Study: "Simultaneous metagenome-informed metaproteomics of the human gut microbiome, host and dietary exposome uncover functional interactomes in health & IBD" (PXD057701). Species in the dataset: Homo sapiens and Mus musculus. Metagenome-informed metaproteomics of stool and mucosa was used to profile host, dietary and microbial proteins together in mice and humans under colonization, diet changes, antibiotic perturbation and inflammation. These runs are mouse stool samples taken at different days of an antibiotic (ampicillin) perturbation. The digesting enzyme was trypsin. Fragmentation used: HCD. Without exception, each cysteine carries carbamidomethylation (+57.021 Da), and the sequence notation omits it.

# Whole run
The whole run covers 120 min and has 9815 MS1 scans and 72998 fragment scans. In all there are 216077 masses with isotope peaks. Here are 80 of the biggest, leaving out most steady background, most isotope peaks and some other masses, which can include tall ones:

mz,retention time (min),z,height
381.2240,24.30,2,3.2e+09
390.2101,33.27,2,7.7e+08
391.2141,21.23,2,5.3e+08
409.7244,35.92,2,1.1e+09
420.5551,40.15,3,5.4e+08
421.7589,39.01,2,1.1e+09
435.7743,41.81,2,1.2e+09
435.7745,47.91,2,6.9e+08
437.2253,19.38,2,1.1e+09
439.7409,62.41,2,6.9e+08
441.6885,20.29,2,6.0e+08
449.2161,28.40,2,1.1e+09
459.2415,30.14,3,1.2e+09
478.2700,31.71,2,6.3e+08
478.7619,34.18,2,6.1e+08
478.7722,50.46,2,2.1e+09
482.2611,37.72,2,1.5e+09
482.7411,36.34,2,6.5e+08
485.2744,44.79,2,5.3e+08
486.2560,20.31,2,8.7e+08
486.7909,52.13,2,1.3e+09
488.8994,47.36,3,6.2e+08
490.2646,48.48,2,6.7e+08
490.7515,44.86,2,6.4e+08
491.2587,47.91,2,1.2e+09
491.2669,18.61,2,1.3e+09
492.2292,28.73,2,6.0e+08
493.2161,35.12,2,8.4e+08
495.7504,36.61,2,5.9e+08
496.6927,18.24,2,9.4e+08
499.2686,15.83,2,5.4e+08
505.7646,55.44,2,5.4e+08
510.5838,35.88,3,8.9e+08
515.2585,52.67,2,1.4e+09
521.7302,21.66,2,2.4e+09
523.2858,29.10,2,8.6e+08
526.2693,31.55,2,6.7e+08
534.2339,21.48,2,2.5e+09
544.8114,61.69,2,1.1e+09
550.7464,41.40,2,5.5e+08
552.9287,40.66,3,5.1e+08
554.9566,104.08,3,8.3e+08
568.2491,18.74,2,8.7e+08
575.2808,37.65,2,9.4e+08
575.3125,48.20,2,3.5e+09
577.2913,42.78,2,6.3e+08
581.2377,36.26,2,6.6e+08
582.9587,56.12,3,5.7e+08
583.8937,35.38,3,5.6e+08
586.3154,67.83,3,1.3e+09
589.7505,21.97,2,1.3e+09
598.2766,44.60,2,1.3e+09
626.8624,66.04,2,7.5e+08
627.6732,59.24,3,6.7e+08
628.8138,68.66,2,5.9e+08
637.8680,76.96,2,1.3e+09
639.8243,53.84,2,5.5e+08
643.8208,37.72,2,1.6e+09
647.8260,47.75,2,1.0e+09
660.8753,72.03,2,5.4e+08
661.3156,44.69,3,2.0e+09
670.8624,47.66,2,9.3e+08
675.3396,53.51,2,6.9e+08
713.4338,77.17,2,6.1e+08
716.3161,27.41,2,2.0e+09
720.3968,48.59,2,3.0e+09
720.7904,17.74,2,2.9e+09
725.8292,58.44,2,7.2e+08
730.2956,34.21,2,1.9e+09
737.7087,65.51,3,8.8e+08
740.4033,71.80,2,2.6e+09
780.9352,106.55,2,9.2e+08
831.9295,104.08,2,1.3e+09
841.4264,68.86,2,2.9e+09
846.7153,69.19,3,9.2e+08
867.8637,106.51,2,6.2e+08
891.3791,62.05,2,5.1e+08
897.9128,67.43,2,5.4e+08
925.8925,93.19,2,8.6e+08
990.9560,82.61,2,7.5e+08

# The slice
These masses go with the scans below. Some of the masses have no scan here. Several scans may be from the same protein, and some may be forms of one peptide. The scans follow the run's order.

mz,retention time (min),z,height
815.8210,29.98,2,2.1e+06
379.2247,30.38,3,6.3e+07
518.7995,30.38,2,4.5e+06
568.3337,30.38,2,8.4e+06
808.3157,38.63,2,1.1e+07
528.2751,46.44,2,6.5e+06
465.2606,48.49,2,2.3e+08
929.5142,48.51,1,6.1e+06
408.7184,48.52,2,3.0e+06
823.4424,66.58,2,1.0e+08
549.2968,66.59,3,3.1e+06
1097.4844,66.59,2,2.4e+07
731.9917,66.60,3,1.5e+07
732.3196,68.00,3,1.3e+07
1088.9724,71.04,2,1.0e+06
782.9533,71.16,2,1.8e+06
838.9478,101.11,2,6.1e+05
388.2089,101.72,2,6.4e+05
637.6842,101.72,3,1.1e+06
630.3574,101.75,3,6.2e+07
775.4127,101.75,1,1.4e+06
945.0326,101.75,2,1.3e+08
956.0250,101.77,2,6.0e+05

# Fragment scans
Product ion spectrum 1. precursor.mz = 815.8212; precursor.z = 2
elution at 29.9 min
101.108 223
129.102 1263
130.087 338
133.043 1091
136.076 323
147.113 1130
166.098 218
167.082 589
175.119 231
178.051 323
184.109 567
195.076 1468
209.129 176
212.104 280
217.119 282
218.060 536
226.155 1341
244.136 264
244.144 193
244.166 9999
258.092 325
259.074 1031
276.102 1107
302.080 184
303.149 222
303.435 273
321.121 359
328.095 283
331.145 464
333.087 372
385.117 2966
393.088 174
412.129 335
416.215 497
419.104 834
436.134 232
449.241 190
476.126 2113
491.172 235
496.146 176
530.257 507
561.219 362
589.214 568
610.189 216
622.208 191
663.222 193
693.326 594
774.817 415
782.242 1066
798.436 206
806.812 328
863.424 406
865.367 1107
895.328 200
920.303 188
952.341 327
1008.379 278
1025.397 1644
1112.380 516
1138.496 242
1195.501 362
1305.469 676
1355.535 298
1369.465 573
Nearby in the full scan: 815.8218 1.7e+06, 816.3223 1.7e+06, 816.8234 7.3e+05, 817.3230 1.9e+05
Assignments:
Imm-K 101.108
y1-H2O 129.102
y1-NH3 130.087
Imm-C(cam) 133.043
Imm-Y 136.076
y1 147.113
b2-CH4SO 212.104
internal CG 218.060
y2-H2O 226.155
y2 244.166
b2-H2O 258.092
b2-NH3 259.074
b2 276.102
internal CGL 331.145
internal CGD 333.087
y4 416.215
b3-NH3 419.104
b3 436.134
b4-NH3 476.126
internal CGLC 491.172
y5 530.257
b5-NH3 589.214
y6 693.326
precursor-H2O^2 806.812
y8 865.367
b8-H2O 920.303
y9-NH3 1008.379
y9 1025.397
y10 1138.496
y11 1195.501
y12 1355.535
b12-H2O 1369.465
Rank 1: QM[Oxidation]CGLCGDYNGDPK
Confidence: near certain

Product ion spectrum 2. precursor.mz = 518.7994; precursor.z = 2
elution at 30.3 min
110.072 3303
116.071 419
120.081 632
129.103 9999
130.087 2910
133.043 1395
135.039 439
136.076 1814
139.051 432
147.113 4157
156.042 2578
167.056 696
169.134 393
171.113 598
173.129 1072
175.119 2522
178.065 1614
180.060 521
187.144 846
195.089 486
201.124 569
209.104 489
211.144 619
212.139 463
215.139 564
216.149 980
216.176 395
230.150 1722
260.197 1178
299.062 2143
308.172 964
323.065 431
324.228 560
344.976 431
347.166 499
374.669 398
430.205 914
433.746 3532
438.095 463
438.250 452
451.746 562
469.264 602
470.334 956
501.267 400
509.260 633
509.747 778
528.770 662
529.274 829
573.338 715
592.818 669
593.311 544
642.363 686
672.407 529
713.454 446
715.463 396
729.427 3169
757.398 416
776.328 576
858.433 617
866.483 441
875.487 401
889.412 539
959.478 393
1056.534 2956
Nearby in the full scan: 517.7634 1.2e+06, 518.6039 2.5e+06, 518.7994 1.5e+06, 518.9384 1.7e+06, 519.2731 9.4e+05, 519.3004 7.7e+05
Assignments:
Imm-H 110.072
b2 171.113
y1 175.119
b3 308.172
y8^2 433.746
y9^2 469.264
y5 573.338
b6 593.311
y6 672.407
y7 729.427
y8 866.483
Rank 1: VAHGVEVAVR
Confidence: near certain

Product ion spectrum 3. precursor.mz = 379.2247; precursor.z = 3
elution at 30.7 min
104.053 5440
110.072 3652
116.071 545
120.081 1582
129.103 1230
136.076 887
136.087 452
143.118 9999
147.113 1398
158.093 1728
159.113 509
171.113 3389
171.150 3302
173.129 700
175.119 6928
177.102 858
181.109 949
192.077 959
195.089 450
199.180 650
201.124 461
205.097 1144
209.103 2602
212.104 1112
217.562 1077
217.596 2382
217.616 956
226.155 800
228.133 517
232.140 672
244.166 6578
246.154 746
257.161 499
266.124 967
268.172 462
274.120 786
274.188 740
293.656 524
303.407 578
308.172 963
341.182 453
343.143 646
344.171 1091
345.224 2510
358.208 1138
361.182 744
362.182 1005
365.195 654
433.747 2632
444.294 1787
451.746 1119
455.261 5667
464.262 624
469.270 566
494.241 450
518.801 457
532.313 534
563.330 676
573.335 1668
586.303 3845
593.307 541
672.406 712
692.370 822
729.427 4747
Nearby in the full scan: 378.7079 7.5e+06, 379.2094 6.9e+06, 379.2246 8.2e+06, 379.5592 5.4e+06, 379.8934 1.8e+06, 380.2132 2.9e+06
Relative to scan 2, the neutral mass is about 99.07 Da heavier. The two peak together, so the shorter may have broken off the longer in the ion source. Recurring here: scan 2's y1, y5, y6, y7, y8^2 and y9^2. Moved by the same mass: that scan's b6 to 692.370 (b7 here).
Assignments:
Imm-H 110.072
y1-NH3 158.093
a2 171.150
y1 175.119
y2-NH3 257.161
internal AHG 266.124
y2 274.188
internal VAH 308.172
y3 345.224
internal VAHG 365.195
y8^2 433.747
y4 444.294
b5 464.262
y9^2 469.270
y10^2 518.801
b6 563.330
y5 573.335
y6 672.406
b7 692.370
y7 729.427
Rank 1: VVAHGVEVAVR
Confidence: near certain

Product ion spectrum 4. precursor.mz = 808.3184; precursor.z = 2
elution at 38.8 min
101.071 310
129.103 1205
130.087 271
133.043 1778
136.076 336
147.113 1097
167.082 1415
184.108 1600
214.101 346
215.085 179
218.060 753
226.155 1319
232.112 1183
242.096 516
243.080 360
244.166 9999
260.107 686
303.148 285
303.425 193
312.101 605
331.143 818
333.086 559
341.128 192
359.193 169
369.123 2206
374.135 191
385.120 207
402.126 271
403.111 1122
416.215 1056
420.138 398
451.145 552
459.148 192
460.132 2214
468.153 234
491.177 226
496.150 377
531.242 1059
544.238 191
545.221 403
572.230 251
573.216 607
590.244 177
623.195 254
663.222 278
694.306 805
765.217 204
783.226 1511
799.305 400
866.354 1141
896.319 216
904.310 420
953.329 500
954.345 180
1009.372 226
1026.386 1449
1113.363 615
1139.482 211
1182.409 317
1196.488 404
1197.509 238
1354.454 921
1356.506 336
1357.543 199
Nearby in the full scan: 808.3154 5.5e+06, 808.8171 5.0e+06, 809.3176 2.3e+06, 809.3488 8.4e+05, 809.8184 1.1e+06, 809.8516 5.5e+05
Relative to scan 1, the neutral mass is about 15.01 Da lighter. Shared peaks include that scan's y1, y2 and y4.
Assignments:
a1 101.071
y1-H2O 129.103
y1-NH3 130.087
Imm-C(cam) 133.043
Imm-Y 136.076
y1 147.113
internal CG 218.060
y2-H2O 226.155
a2 232.112
b2-H2O 242.096
b2-NH3 243.080
y2 244.166
b2 260.107
internal CGL 331.143
internal CGD 333.086
y3 359.193
b3-H2O 402.126
b3-NH3 403.111
y4 416.215
b3 420.138
internal GDYN[Deamidated] 451.145
b4-H2O 459.148
b4-NH3 460.132
internal CGLC 491.177
internal CGDY 496.150
y5 531.242
b5-H2O 572.230
b5-NH3 573.216
b5 590.244
y6 694.306
precursor-H2O^2 799.305
y8 866.354
b8-H2O 904.310
y9 1026.386
b10-H2O 1182.409
y11 1196.488
b12-H2O 1354.454
Rank 1: QMCGLCGDYN[Deamidated]GDPK
Confidence: near certain

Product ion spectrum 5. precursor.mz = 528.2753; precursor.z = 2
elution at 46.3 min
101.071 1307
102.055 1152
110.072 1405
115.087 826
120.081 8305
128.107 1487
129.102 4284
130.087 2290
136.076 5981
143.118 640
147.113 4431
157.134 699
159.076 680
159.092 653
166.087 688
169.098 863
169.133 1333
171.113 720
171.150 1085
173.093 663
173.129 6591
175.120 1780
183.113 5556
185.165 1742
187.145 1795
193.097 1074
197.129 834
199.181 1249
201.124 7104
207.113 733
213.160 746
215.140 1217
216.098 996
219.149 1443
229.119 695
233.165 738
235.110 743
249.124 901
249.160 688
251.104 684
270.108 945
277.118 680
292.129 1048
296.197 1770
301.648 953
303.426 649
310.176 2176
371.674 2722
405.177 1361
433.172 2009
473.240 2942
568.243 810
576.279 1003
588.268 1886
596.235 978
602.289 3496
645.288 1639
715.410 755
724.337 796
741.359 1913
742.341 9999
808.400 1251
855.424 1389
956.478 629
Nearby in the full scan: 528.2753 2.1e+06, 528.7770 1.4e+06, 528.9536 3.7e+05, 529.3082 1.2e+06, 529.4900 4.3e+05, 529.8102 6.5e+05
Assignments:
y1-H2O 129.102
y1-NH3 130.087
Imm-Y 136.076
y1 147.113
a2 173.129
b2-H2O 183.113
internal TI-CO 187.145
internal TI-H2O 197.129
b2 201.124
internal TI 215.140
internal PGN[Deamidated] 270.108
b3-H2O 296.197
y2 310.176
y6^2 371.674
internal PGN[Deamidated]Y 433.172
y3 473.240
y4 588.268
internal PGN[Deamidated]YY 596.235
y5 645.288
y6 742.341
y7 855.424
y8 956.478
Rank 1: VTIPGN[Deamidated]YYK
Confidence: near certain

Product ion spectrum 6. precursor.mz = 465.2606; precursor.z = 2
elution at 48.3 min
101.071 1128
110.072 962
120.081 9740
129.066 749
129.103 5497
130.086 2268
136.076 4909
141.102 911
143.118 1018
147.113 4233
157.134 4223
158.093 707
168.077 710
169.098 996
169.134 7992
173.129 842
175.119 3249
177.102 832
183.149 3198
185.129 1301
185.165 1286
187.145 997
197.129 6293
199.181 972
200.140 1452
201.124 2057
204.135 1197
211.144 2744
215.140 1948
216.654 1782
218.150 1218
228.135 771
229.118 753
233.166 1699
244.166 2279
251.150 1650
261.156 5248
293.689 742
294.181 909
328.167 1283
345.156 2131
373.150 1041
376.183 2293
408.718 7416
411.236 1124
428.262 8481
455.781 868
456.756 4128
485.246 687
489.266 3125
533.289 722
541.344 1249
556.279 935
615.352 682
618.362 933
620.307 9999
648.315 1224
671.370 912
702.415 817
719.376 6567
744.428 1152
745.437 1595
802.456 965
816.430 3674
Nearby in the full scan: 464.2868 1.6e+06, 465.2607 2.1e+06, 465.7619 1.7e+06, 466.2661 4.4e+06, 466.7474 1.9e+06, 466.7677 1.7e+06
Assignments:
y1-H2O 129.103
y1-NH3 130.086
y1 147.113
a2 183.149
y2 204.135
b2 211.144
y3 261.156
internal PVM 328.167
y4 376.183
y8^2 408.718
y5 489.266
internal PVMLD 556.279
y6 620.307
y7 719.376
y8 816.430
Rank 1: LPVMLDGGK
Confidence: near certain

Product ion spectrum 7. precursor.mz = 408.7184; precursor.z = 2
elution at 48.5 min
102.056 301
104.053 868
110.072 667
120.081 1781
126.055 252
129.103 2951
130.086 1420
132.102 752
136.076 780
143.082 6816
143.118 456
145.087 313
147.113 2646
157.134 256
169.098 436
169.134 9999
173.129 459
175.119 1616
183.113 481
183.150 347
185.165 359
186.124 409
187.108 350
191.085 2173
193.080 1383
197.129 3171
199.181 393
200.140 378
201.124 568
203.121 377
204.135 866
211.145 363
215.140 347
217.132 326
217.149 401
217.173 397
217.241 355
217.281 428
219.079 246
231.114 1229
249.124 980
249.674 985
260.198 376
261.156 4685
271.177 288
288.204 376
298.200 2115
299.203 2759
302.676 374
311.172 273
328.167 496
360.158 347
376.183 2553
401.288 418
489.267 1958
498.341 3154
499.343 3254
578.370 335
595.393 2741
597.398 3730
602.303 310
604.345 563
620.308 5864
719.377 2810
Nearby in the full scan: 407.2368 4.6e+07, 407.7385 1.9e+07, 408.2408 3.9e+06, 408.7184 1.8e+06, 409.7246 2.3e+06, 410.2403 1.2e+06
Relative to scan 6, the neutral mass is about 113.08 Da lighter. The two peak together, so the shorter may have broken off the longer in the ion source. Recurring here: that scan's y1, y2, y3, y4, y5, y6 and y7.
Assignments:
Imm-M 104.053
y1-H2O 129.103
y1-NH3 130.086
y1 147.113
a2 169.134
y2-H2O 186.124
y2-NH3 187.108
b2 197.129
y2 204.135
y3 261.156
b3 328.167
internal MLD 360.158
y4 376.183
y5 489.267
y6-H2O 602.303
y6 620.308
y7 719.377
Rank 1: PVMLDGGK
Confidence: near certain

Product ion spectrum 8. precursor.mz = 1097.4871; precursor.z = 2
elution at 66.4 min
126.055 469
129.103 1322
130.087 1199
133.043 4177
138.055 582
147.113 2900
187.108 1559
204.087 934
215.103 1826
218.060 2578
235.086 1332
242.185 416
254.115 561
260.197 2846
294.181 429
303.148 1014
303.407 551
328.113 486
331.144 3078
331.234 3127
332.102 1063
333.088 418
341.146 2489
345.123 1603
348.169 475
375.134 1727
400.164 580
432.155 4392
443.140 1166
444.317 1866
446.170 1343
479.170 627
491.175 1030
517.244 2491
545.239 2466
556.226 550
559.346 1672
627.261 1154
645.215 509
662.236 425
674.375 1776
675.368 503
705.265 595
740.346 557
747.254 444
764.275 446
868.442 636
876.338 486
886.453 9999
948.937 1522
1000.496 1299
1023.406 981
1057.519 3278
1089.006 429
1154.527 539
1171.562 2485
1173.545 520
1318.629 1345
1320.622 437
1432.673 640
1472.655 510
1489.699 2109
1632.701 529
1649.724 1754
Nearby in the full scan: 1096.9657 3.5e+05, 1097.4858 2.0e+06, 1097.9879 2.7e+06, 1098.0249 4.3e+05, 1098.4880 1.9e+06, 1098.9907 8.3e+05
Assignments:
y1-H2O 129.103
y1-NH3 130.087
Imm-C(cam) 133.043
y1 147.113
a2 187.108
b2 215.103
internal CG 218.060
y2-H2O 242.185
y2 260.197
internal PDD 328.113
internal CGL 331.144
y3 331.234
internal CGN 332.102
b3 375.134
b4 432.155
internal PDDD 443.140
y4 444.317
internal CGNF 479.170
internal CGLC 491.175
a5 517.244
b5 545.239
internal PDDDL 556.226
y5 559.346
internal PDDDLA 627.261
y6 674.375
b6 705.265
y8-H2O 868.442
b8 876.338
y8 886.453
y9 1000.496
b9 1023.406
y10 1057.519
y11-NH3 1154.527
y11 1171.562
y12 1318.629
y13 1432.673
y14-NH3 1472.655
y14 1489.699
y15-NH3 1632.701
y15 1649.724
Rank 1: DVCGLCGNFNGNPDDDLALK
Confidence: near certain

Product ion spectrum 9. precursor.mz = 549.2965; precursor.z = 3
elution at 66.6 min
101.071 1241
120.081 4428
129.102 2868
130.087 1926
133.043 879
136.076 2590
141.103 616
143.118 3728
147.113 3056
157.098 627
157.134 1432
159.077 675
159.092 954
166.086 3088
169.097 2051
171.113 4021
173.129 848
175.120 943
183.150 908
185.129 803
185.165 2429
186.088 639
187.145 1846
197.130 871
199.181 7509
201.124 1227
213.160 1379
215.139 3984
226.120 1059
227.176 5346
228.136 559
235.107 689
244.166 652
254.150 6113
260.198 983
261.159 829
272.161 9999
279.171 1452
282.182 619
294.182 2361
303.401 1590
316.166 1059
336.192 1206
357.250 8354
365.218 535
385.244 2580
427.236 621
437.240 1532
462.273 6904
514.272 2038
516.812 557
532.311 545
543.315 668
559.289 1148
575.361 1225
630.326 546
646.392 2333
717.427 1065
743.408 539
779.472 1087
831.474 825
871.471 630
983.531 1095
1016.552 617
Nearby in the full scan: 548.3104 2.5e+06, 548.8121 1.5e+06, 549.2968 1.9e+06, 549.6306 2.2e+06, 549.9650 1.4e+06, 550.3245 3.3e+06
Assignments:
Imm-Q 101.071
Imm-F 120.081
y1-H2O 129.102
y1-NH3 130.087
Imm-C(cam) 133.043
y1 147.113
a2 199.181
b2 227.176
internal ALP 282.182
y2 294.182
internal PAF 316.166
y3 365.218
y4 462.273
y5 575.361
b6 630.326
y6 646.392
y7 717.427
y8 831.474
y10 1016.552
Rank 1: LLVGSCGQNAALPAFK
Confidence: near certain

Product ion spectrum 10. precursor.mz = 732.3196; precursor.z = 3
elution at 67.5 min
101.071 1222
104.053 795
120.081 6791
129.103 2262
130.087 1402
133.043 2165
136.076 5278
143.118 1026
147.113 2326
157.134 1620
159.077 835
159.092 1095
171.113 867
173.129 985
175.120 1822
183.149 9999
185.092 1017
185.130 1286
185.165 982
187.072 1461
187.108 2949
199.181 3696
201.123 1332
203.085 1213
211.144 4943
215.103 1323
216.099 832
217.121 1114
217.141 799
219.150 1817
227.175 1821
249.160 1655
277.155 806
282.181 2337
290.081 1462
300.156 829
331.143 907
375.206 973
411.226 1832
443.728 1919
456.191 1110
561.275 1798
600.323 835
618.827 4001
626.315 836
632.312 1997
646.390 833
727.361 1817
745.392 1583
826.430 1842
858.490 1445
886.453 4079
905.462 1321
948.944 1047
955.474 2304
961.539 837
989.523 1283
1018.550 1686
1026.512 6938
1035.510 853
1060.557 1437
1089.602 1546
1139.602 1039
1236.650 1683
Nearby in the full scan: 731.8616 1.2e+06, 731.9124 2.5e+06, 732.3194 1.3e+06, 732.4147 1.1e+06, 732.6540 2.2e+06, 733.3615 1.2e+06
Assignments:
Imm-F 120.081
y1-H2O 129.103
y1-NH3 130.087
Imm-C(cam) 133.043
y1 147.113
a2 187.108
b2 215.103
y8^2 443.728
y8 886.453
Rank 1: DVCGLCGNFN[Deamidated]GNPDDDLALK
Confidence: toss-up
Could also be: DVCGLCGN[Deamidated]FNGNPDDDLALK, long shot; DVCGLCGNFNGN[Deamidated]PDDDLALK, long shot

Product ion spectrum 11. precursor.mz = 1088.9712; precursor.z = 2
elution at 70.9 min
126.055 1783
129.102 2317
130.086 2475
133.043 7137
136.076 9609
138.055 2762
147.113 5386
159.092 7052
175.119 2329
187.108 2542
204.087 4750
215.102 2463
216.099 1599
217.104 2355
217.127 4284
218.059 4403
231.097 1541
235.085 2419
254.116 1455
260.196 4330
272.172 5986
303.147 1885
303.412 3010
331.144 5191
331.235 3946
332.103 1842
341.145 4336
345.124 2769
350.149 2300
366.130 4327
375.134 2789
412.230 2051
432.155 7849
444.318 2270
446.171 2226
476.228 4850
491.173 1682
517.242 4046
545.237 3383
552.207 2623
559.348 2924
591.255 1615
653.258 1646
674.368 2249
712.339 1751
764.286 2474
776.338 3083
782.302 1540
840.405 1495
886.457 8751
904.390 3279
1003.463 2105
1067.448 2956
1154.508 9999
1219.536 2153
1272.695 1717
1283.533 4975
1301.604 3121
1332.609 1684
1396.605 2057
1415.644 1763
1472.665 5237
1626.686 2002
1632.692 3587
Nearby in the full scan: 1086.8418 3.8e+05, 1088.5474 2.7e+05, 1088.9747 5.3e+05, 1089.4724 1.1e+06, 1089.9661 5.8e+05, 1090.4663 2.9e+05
Assignments:
y1-H2O 129.102
y1-NH3 130.086
Imm-C(cam) 133.043
y1 147.113
a2 187.108
b2 215.102
y2 260.196
internal CGL 331.144
y3 331.235
internal CGN 332.103
b3 375.134
b4 432.155
y4 444.318
internal CGLC 491.173
a5 517.242
b5 545.237
y5 559.348
y6 674.368
y8 886.457
y12 1301.604
y13 1415.644
y14 1472.665
y15 1632.692
Rank 1: DVCGLCGNFN[Ammonia-loss]GNPDDDLALK
Confidence: long shot
Could also be: DVCGLCGNFNGN[Ammonia-loss]PDDDLALK, long shot

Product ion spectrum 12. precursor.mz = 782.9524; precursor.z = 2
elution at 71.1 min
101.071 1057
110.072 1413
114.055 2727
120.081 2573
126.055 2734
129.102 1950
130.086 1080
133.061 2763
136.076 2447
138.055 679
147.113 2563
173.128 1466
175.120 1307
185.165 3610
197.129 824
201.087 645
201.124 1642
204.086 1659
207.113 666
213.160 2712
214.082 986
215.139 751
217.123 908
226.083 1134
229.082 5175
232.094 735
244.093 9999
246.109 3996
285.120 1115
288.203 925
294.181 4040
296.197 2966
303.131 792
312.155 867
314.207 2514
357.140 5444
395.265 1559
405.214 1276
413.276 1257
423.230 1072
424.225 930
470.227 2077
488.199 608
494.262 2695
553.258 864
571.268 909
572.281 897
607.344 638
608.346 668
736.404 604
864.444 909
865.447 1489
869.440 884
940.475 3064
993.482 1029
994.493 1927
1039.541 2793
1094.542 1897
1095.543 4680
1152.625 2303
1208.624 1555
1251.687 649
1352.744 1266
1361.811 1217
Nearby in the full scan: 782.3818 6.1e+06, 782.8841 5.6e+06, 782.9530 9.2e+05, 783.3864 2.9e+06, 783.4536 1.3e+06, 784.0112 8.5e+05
Assignments:
Imm-Y 136.076
y1 175.120
a2 185.165
b2 213.160
y2 288.203
b3-H2O 296.197
b3 314.207
b4-H2O 395.265
b4 413.276
y5 869.440
y6 940.475
y7 1039.541
y8 1152.625
y9 1251.687
y10 1352.744
Rank 1: VITVLVAN[HexNAc]YTLR
Confidence: likely
Could also be: VITVLVANYT[HexNAc]LR, long shot

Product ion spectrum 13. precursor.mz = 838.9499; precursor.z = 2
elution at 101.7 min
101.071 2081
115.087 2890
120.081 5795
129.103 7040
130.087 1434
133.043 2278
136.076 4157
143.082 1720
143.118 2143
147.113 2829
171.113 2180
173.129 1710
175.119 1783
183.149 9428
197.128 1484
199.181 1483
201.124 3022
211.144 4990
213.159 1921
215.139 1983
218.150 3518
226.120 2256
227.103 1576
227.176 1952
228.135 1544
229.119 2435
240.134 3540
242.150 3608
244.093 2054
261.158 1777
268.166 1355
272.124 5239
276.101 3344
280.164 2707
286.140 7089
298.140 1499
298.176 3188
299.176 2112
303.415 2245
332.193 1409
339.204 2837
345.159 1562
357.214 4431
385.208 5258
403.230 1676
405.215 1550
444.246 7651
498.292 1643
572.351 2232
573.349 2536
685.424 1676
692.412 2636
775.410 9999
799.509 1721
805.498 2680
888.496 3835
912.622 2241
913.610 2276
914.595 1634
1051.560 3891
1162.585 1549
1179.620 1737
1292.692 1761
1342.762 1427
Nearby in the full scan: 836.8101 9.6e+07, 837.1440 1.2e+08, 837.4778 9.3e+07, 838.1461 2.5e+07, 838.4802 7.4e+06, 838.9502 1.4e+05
Assignments:
Imm-Q 101.071
Imm-F 120.081
y1-H2O 129.103
y1-NH3 130.087
Imm-Y 136.076
y1 147.113
a2 201.124
b2 229.119
y3 261.158
internal DGV 272.124
b3 286.140
y4 332.193
a4 357.214
b4 385.208
y5 403.230
internal LQY 405.215
b5 498.292
y8 775.410
y9 888.496
y10 1051.560
y11-NH3 1162.585
y11 1179.620
y12 1292.692
Rank 1: IDGVLQYLPFQAAGGK
Confidence: very likely

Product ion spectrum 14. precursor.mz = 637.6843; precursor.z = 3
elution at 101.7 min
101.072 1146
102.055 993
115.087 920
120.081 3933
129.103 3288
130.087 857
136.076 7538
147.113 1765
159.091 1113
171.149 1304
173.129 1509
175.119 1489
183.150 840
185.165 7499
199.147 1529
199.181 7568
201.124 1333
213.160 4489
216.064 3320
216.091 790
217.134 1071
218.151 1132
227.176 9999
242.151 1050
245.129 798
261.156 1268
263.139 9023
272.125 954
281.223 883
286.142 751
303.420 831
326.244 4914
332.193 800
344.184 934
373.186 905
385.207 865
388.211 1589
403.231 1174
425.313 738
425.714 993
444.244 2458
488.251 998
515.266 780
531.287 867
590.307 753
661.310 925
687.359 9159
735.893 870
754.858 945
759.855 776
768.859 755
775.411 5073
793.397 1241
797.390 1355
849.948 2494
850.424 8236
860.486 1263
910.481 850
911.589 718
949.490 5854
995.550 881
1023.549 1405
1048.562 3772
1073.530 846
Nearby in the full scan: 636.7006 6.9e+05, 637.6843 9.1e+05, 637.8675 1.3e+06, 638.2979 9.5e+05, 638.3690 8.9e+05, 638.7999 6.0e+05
Against scan 13, the neutral mass is about 234.15 Da heavier. The peaks in common include scan 13's y1, y3, y4, y5 and y8.
Assignments:
Imm-Q 101.072
Imm-F 120.081
y1-H2O 129.103
y1-NH3 130.087
Imm-Y 136.076
y1 147.113
a2 185.165
b2 213.160
y3 261.156
b3 326.244
y4 332.193
internal PFQ 373.186
y8^2 388.211
y5 403.231
y6 531.287
y11^2 590.307
y8 775.411
y15^2 793.397
y16^2 849.948
b8 860.486
a9 995.550
b9 1023.549
Rank 1: VLIDGVLQYLPFQAAGGK with a sodium ion in place of a proton (+21.982 Da) (unlocalised)
Confidence: very likely

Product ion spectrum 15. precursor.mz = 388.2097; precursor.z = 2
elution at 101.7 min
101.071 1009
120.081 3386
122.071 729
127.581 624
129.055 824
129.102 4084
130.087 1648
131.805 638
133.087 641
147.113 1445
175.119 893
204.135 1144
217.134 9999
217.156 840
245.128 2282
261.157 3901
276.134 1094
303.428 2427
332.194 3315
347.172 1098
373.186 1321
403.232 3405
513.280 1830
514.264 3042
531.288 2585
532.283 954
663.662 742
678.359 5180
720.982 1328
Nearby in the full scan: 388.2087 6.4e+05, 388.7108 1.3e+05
Compared with scan 13, this peptide measures about 901.48 Da lighter. The peaks in common include that scan's y1, y3, y4 and y5.
Assignments:
Imm-Q 101.071
Imm-F 120.081
y1-H2O 129.102
y1-NH3 130.087
y1 147.113
y2 204.135
a2 217.134
b2 245.128
y3 261.157
internal FQ 276.134
y4 332.194
internal FQA 347.172
b3 373.186
y5 403.232
y6-NH3 514.264
y6 531.288
y7 678.359
Rank 1: PFQAAGGK
Confidence: near certain

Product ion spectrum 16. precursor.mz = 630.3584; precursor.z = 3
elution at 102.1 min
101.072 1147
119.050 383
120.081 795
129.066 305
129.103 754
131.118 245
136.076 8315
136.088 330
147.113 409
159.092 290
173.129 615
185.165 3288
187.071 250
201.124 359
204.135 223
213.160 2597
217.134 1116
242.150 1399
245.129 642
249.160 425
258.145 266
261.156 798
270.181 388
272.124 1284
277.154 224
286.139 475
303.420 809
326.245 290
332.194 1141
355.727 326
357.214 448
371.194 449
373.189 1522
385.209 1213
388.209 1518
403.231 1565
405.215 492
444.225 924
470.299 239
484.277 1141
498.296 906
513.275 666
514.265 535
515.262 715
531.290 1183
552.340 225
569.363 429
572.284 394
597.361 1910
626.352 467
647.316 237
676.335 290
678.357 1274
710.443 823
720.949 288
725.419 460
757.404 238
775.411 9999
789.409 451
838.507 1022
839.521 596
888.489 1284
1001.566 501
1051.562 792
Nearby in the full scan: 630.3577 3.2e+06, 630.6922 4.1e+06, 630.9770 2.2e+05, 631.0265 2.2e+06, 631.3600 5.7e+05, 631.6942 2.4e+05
Compared with scan 14, the neutral mass is about 21.98 Da lighter. Shared peaks include that scan's b3, y1, y3, y4, y5, y6, y8 and y8^2. Shifted by that mass: scan 14's b8 to 838.507, b9 to 1001.566.
Assignments:
Imm-Q 101.072
Imm-F 120.081
internal AG 129.066
y1-H2O 129.103
Imm-Y 136.076
y1 147.113
a2 185.165
y2 204.135
b2 213.160
internal PF-CO 217.134
internal LQ 242.150
internal PF 245.129
internal YL-CO 249.160
y3 261.156
internal GVL 270.181
internal DGV 272.124
internal YL 277.154
internal IDG 286.139
b3 326.245
y4 332.194
internal PFQ 373.189
internal IDGV 385.209
y8^2 388.209
y5 403.231
internal LQY 405.215
internal PFQA 444.225
a5 470.299
b5 498.296
y6-NH3 514.265
internal PFQAA 515.262
y6 531.290
a6 569.363
internal PFQAAG 572.284
b6 597.361
y7 678.357
b7 710.443
y8 775.411
b8 838.507
y9 888.489
b9 1001.566
y10 1051.562
Rank 1: VLIDGVLQYLPFQAAGGK
Confidence: near certain

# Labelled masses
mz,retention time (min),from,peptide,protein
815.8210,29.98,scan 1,QM[Oxidation]CGLCGDYNGDPK,Fcgbp
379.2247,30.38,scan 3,VVAHGVEVAVR,Fcgbp
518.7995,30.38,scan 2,VAHGVEVAVR,Fcgbp
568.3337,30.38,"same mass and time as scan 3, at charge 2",VVAHGVEVAVR,Fcgbp
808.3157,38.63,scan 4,QMCGLCGDYN[Deamidated]GDPK,Fcgbp
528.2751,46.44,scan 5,VTIPGN[Deamidated]YYK,Fcgbp
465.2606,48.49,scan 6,LPVMLDGGK,Fcgbp
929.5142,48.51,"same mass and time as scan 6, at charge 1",LPVMLDGGK,Fcgbp
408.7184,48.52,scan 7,PVMLDGGK,Fcgbp
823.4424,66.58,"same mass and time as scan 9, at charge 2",LLVGSCGQNAALPAFK,Fcgbp
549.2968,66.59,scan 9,LLVGSCGQNAALPAFK,Fcgbp
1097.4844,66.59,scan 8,DVCGLCGNFNGNPDDDLALK,Fcgbp
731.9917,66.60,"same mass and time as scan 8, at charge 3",DVCGLCGNFNGNPDDDLALK,Fcgbp
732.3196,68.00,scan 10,DVCGLCGNFN[Deamidated]GNPDDDLALK (only a guess),"Fcgbp, if the peptide is right"
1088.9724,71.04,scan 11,DVCGLCGNFN[Ammonia-loss]GNPDDDLALK (only a guess),"Fcgbp, if the peptide is right"
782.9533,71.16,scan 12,VITVLVAN[HexNAc]YTLR (site uncertain),Fcgbp
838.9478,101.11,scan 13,IDGVLQYLPFQAAGGK,Fcgbp
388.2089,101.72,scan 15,PFQAAGGK,Fcgbp
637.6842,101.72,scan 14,VLIDGVLQYLPFQAAGGK with a sodium ion in place of a proton (+21.982 Da); the site is not settled,Fcgbp
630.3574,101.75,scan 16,VLIDGVLQYLPFQAAGGK,Fcgbp
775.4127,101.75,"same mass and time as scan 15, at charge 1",PFQAAGGK,Fcgbp
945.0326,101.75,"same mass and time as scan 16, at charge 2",VLIDGVLQYLPFQAAGGK,Fcgbp
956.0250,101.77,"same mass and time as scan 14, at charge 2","VLIDGVLQYLPFQAAGGK and a sodium ion in place of a proton (+21.982 Da), position not fixed by the fragments",Fcgbp

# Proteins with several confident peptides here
- Scans 1, 2, 3, 4, 5, 6, 7, 8, 9, 12, 13, 14, 15 and 16: 12 peptides of Mucin-2 (Fcgbp, E9Q9C6, Mus musculus). These scans cover residues 473-488, 509-519, 526-543, 582-601, 894-905, 922-930 and 960-982 of its 2583 residues. Scans 10 and 11 may belong here too.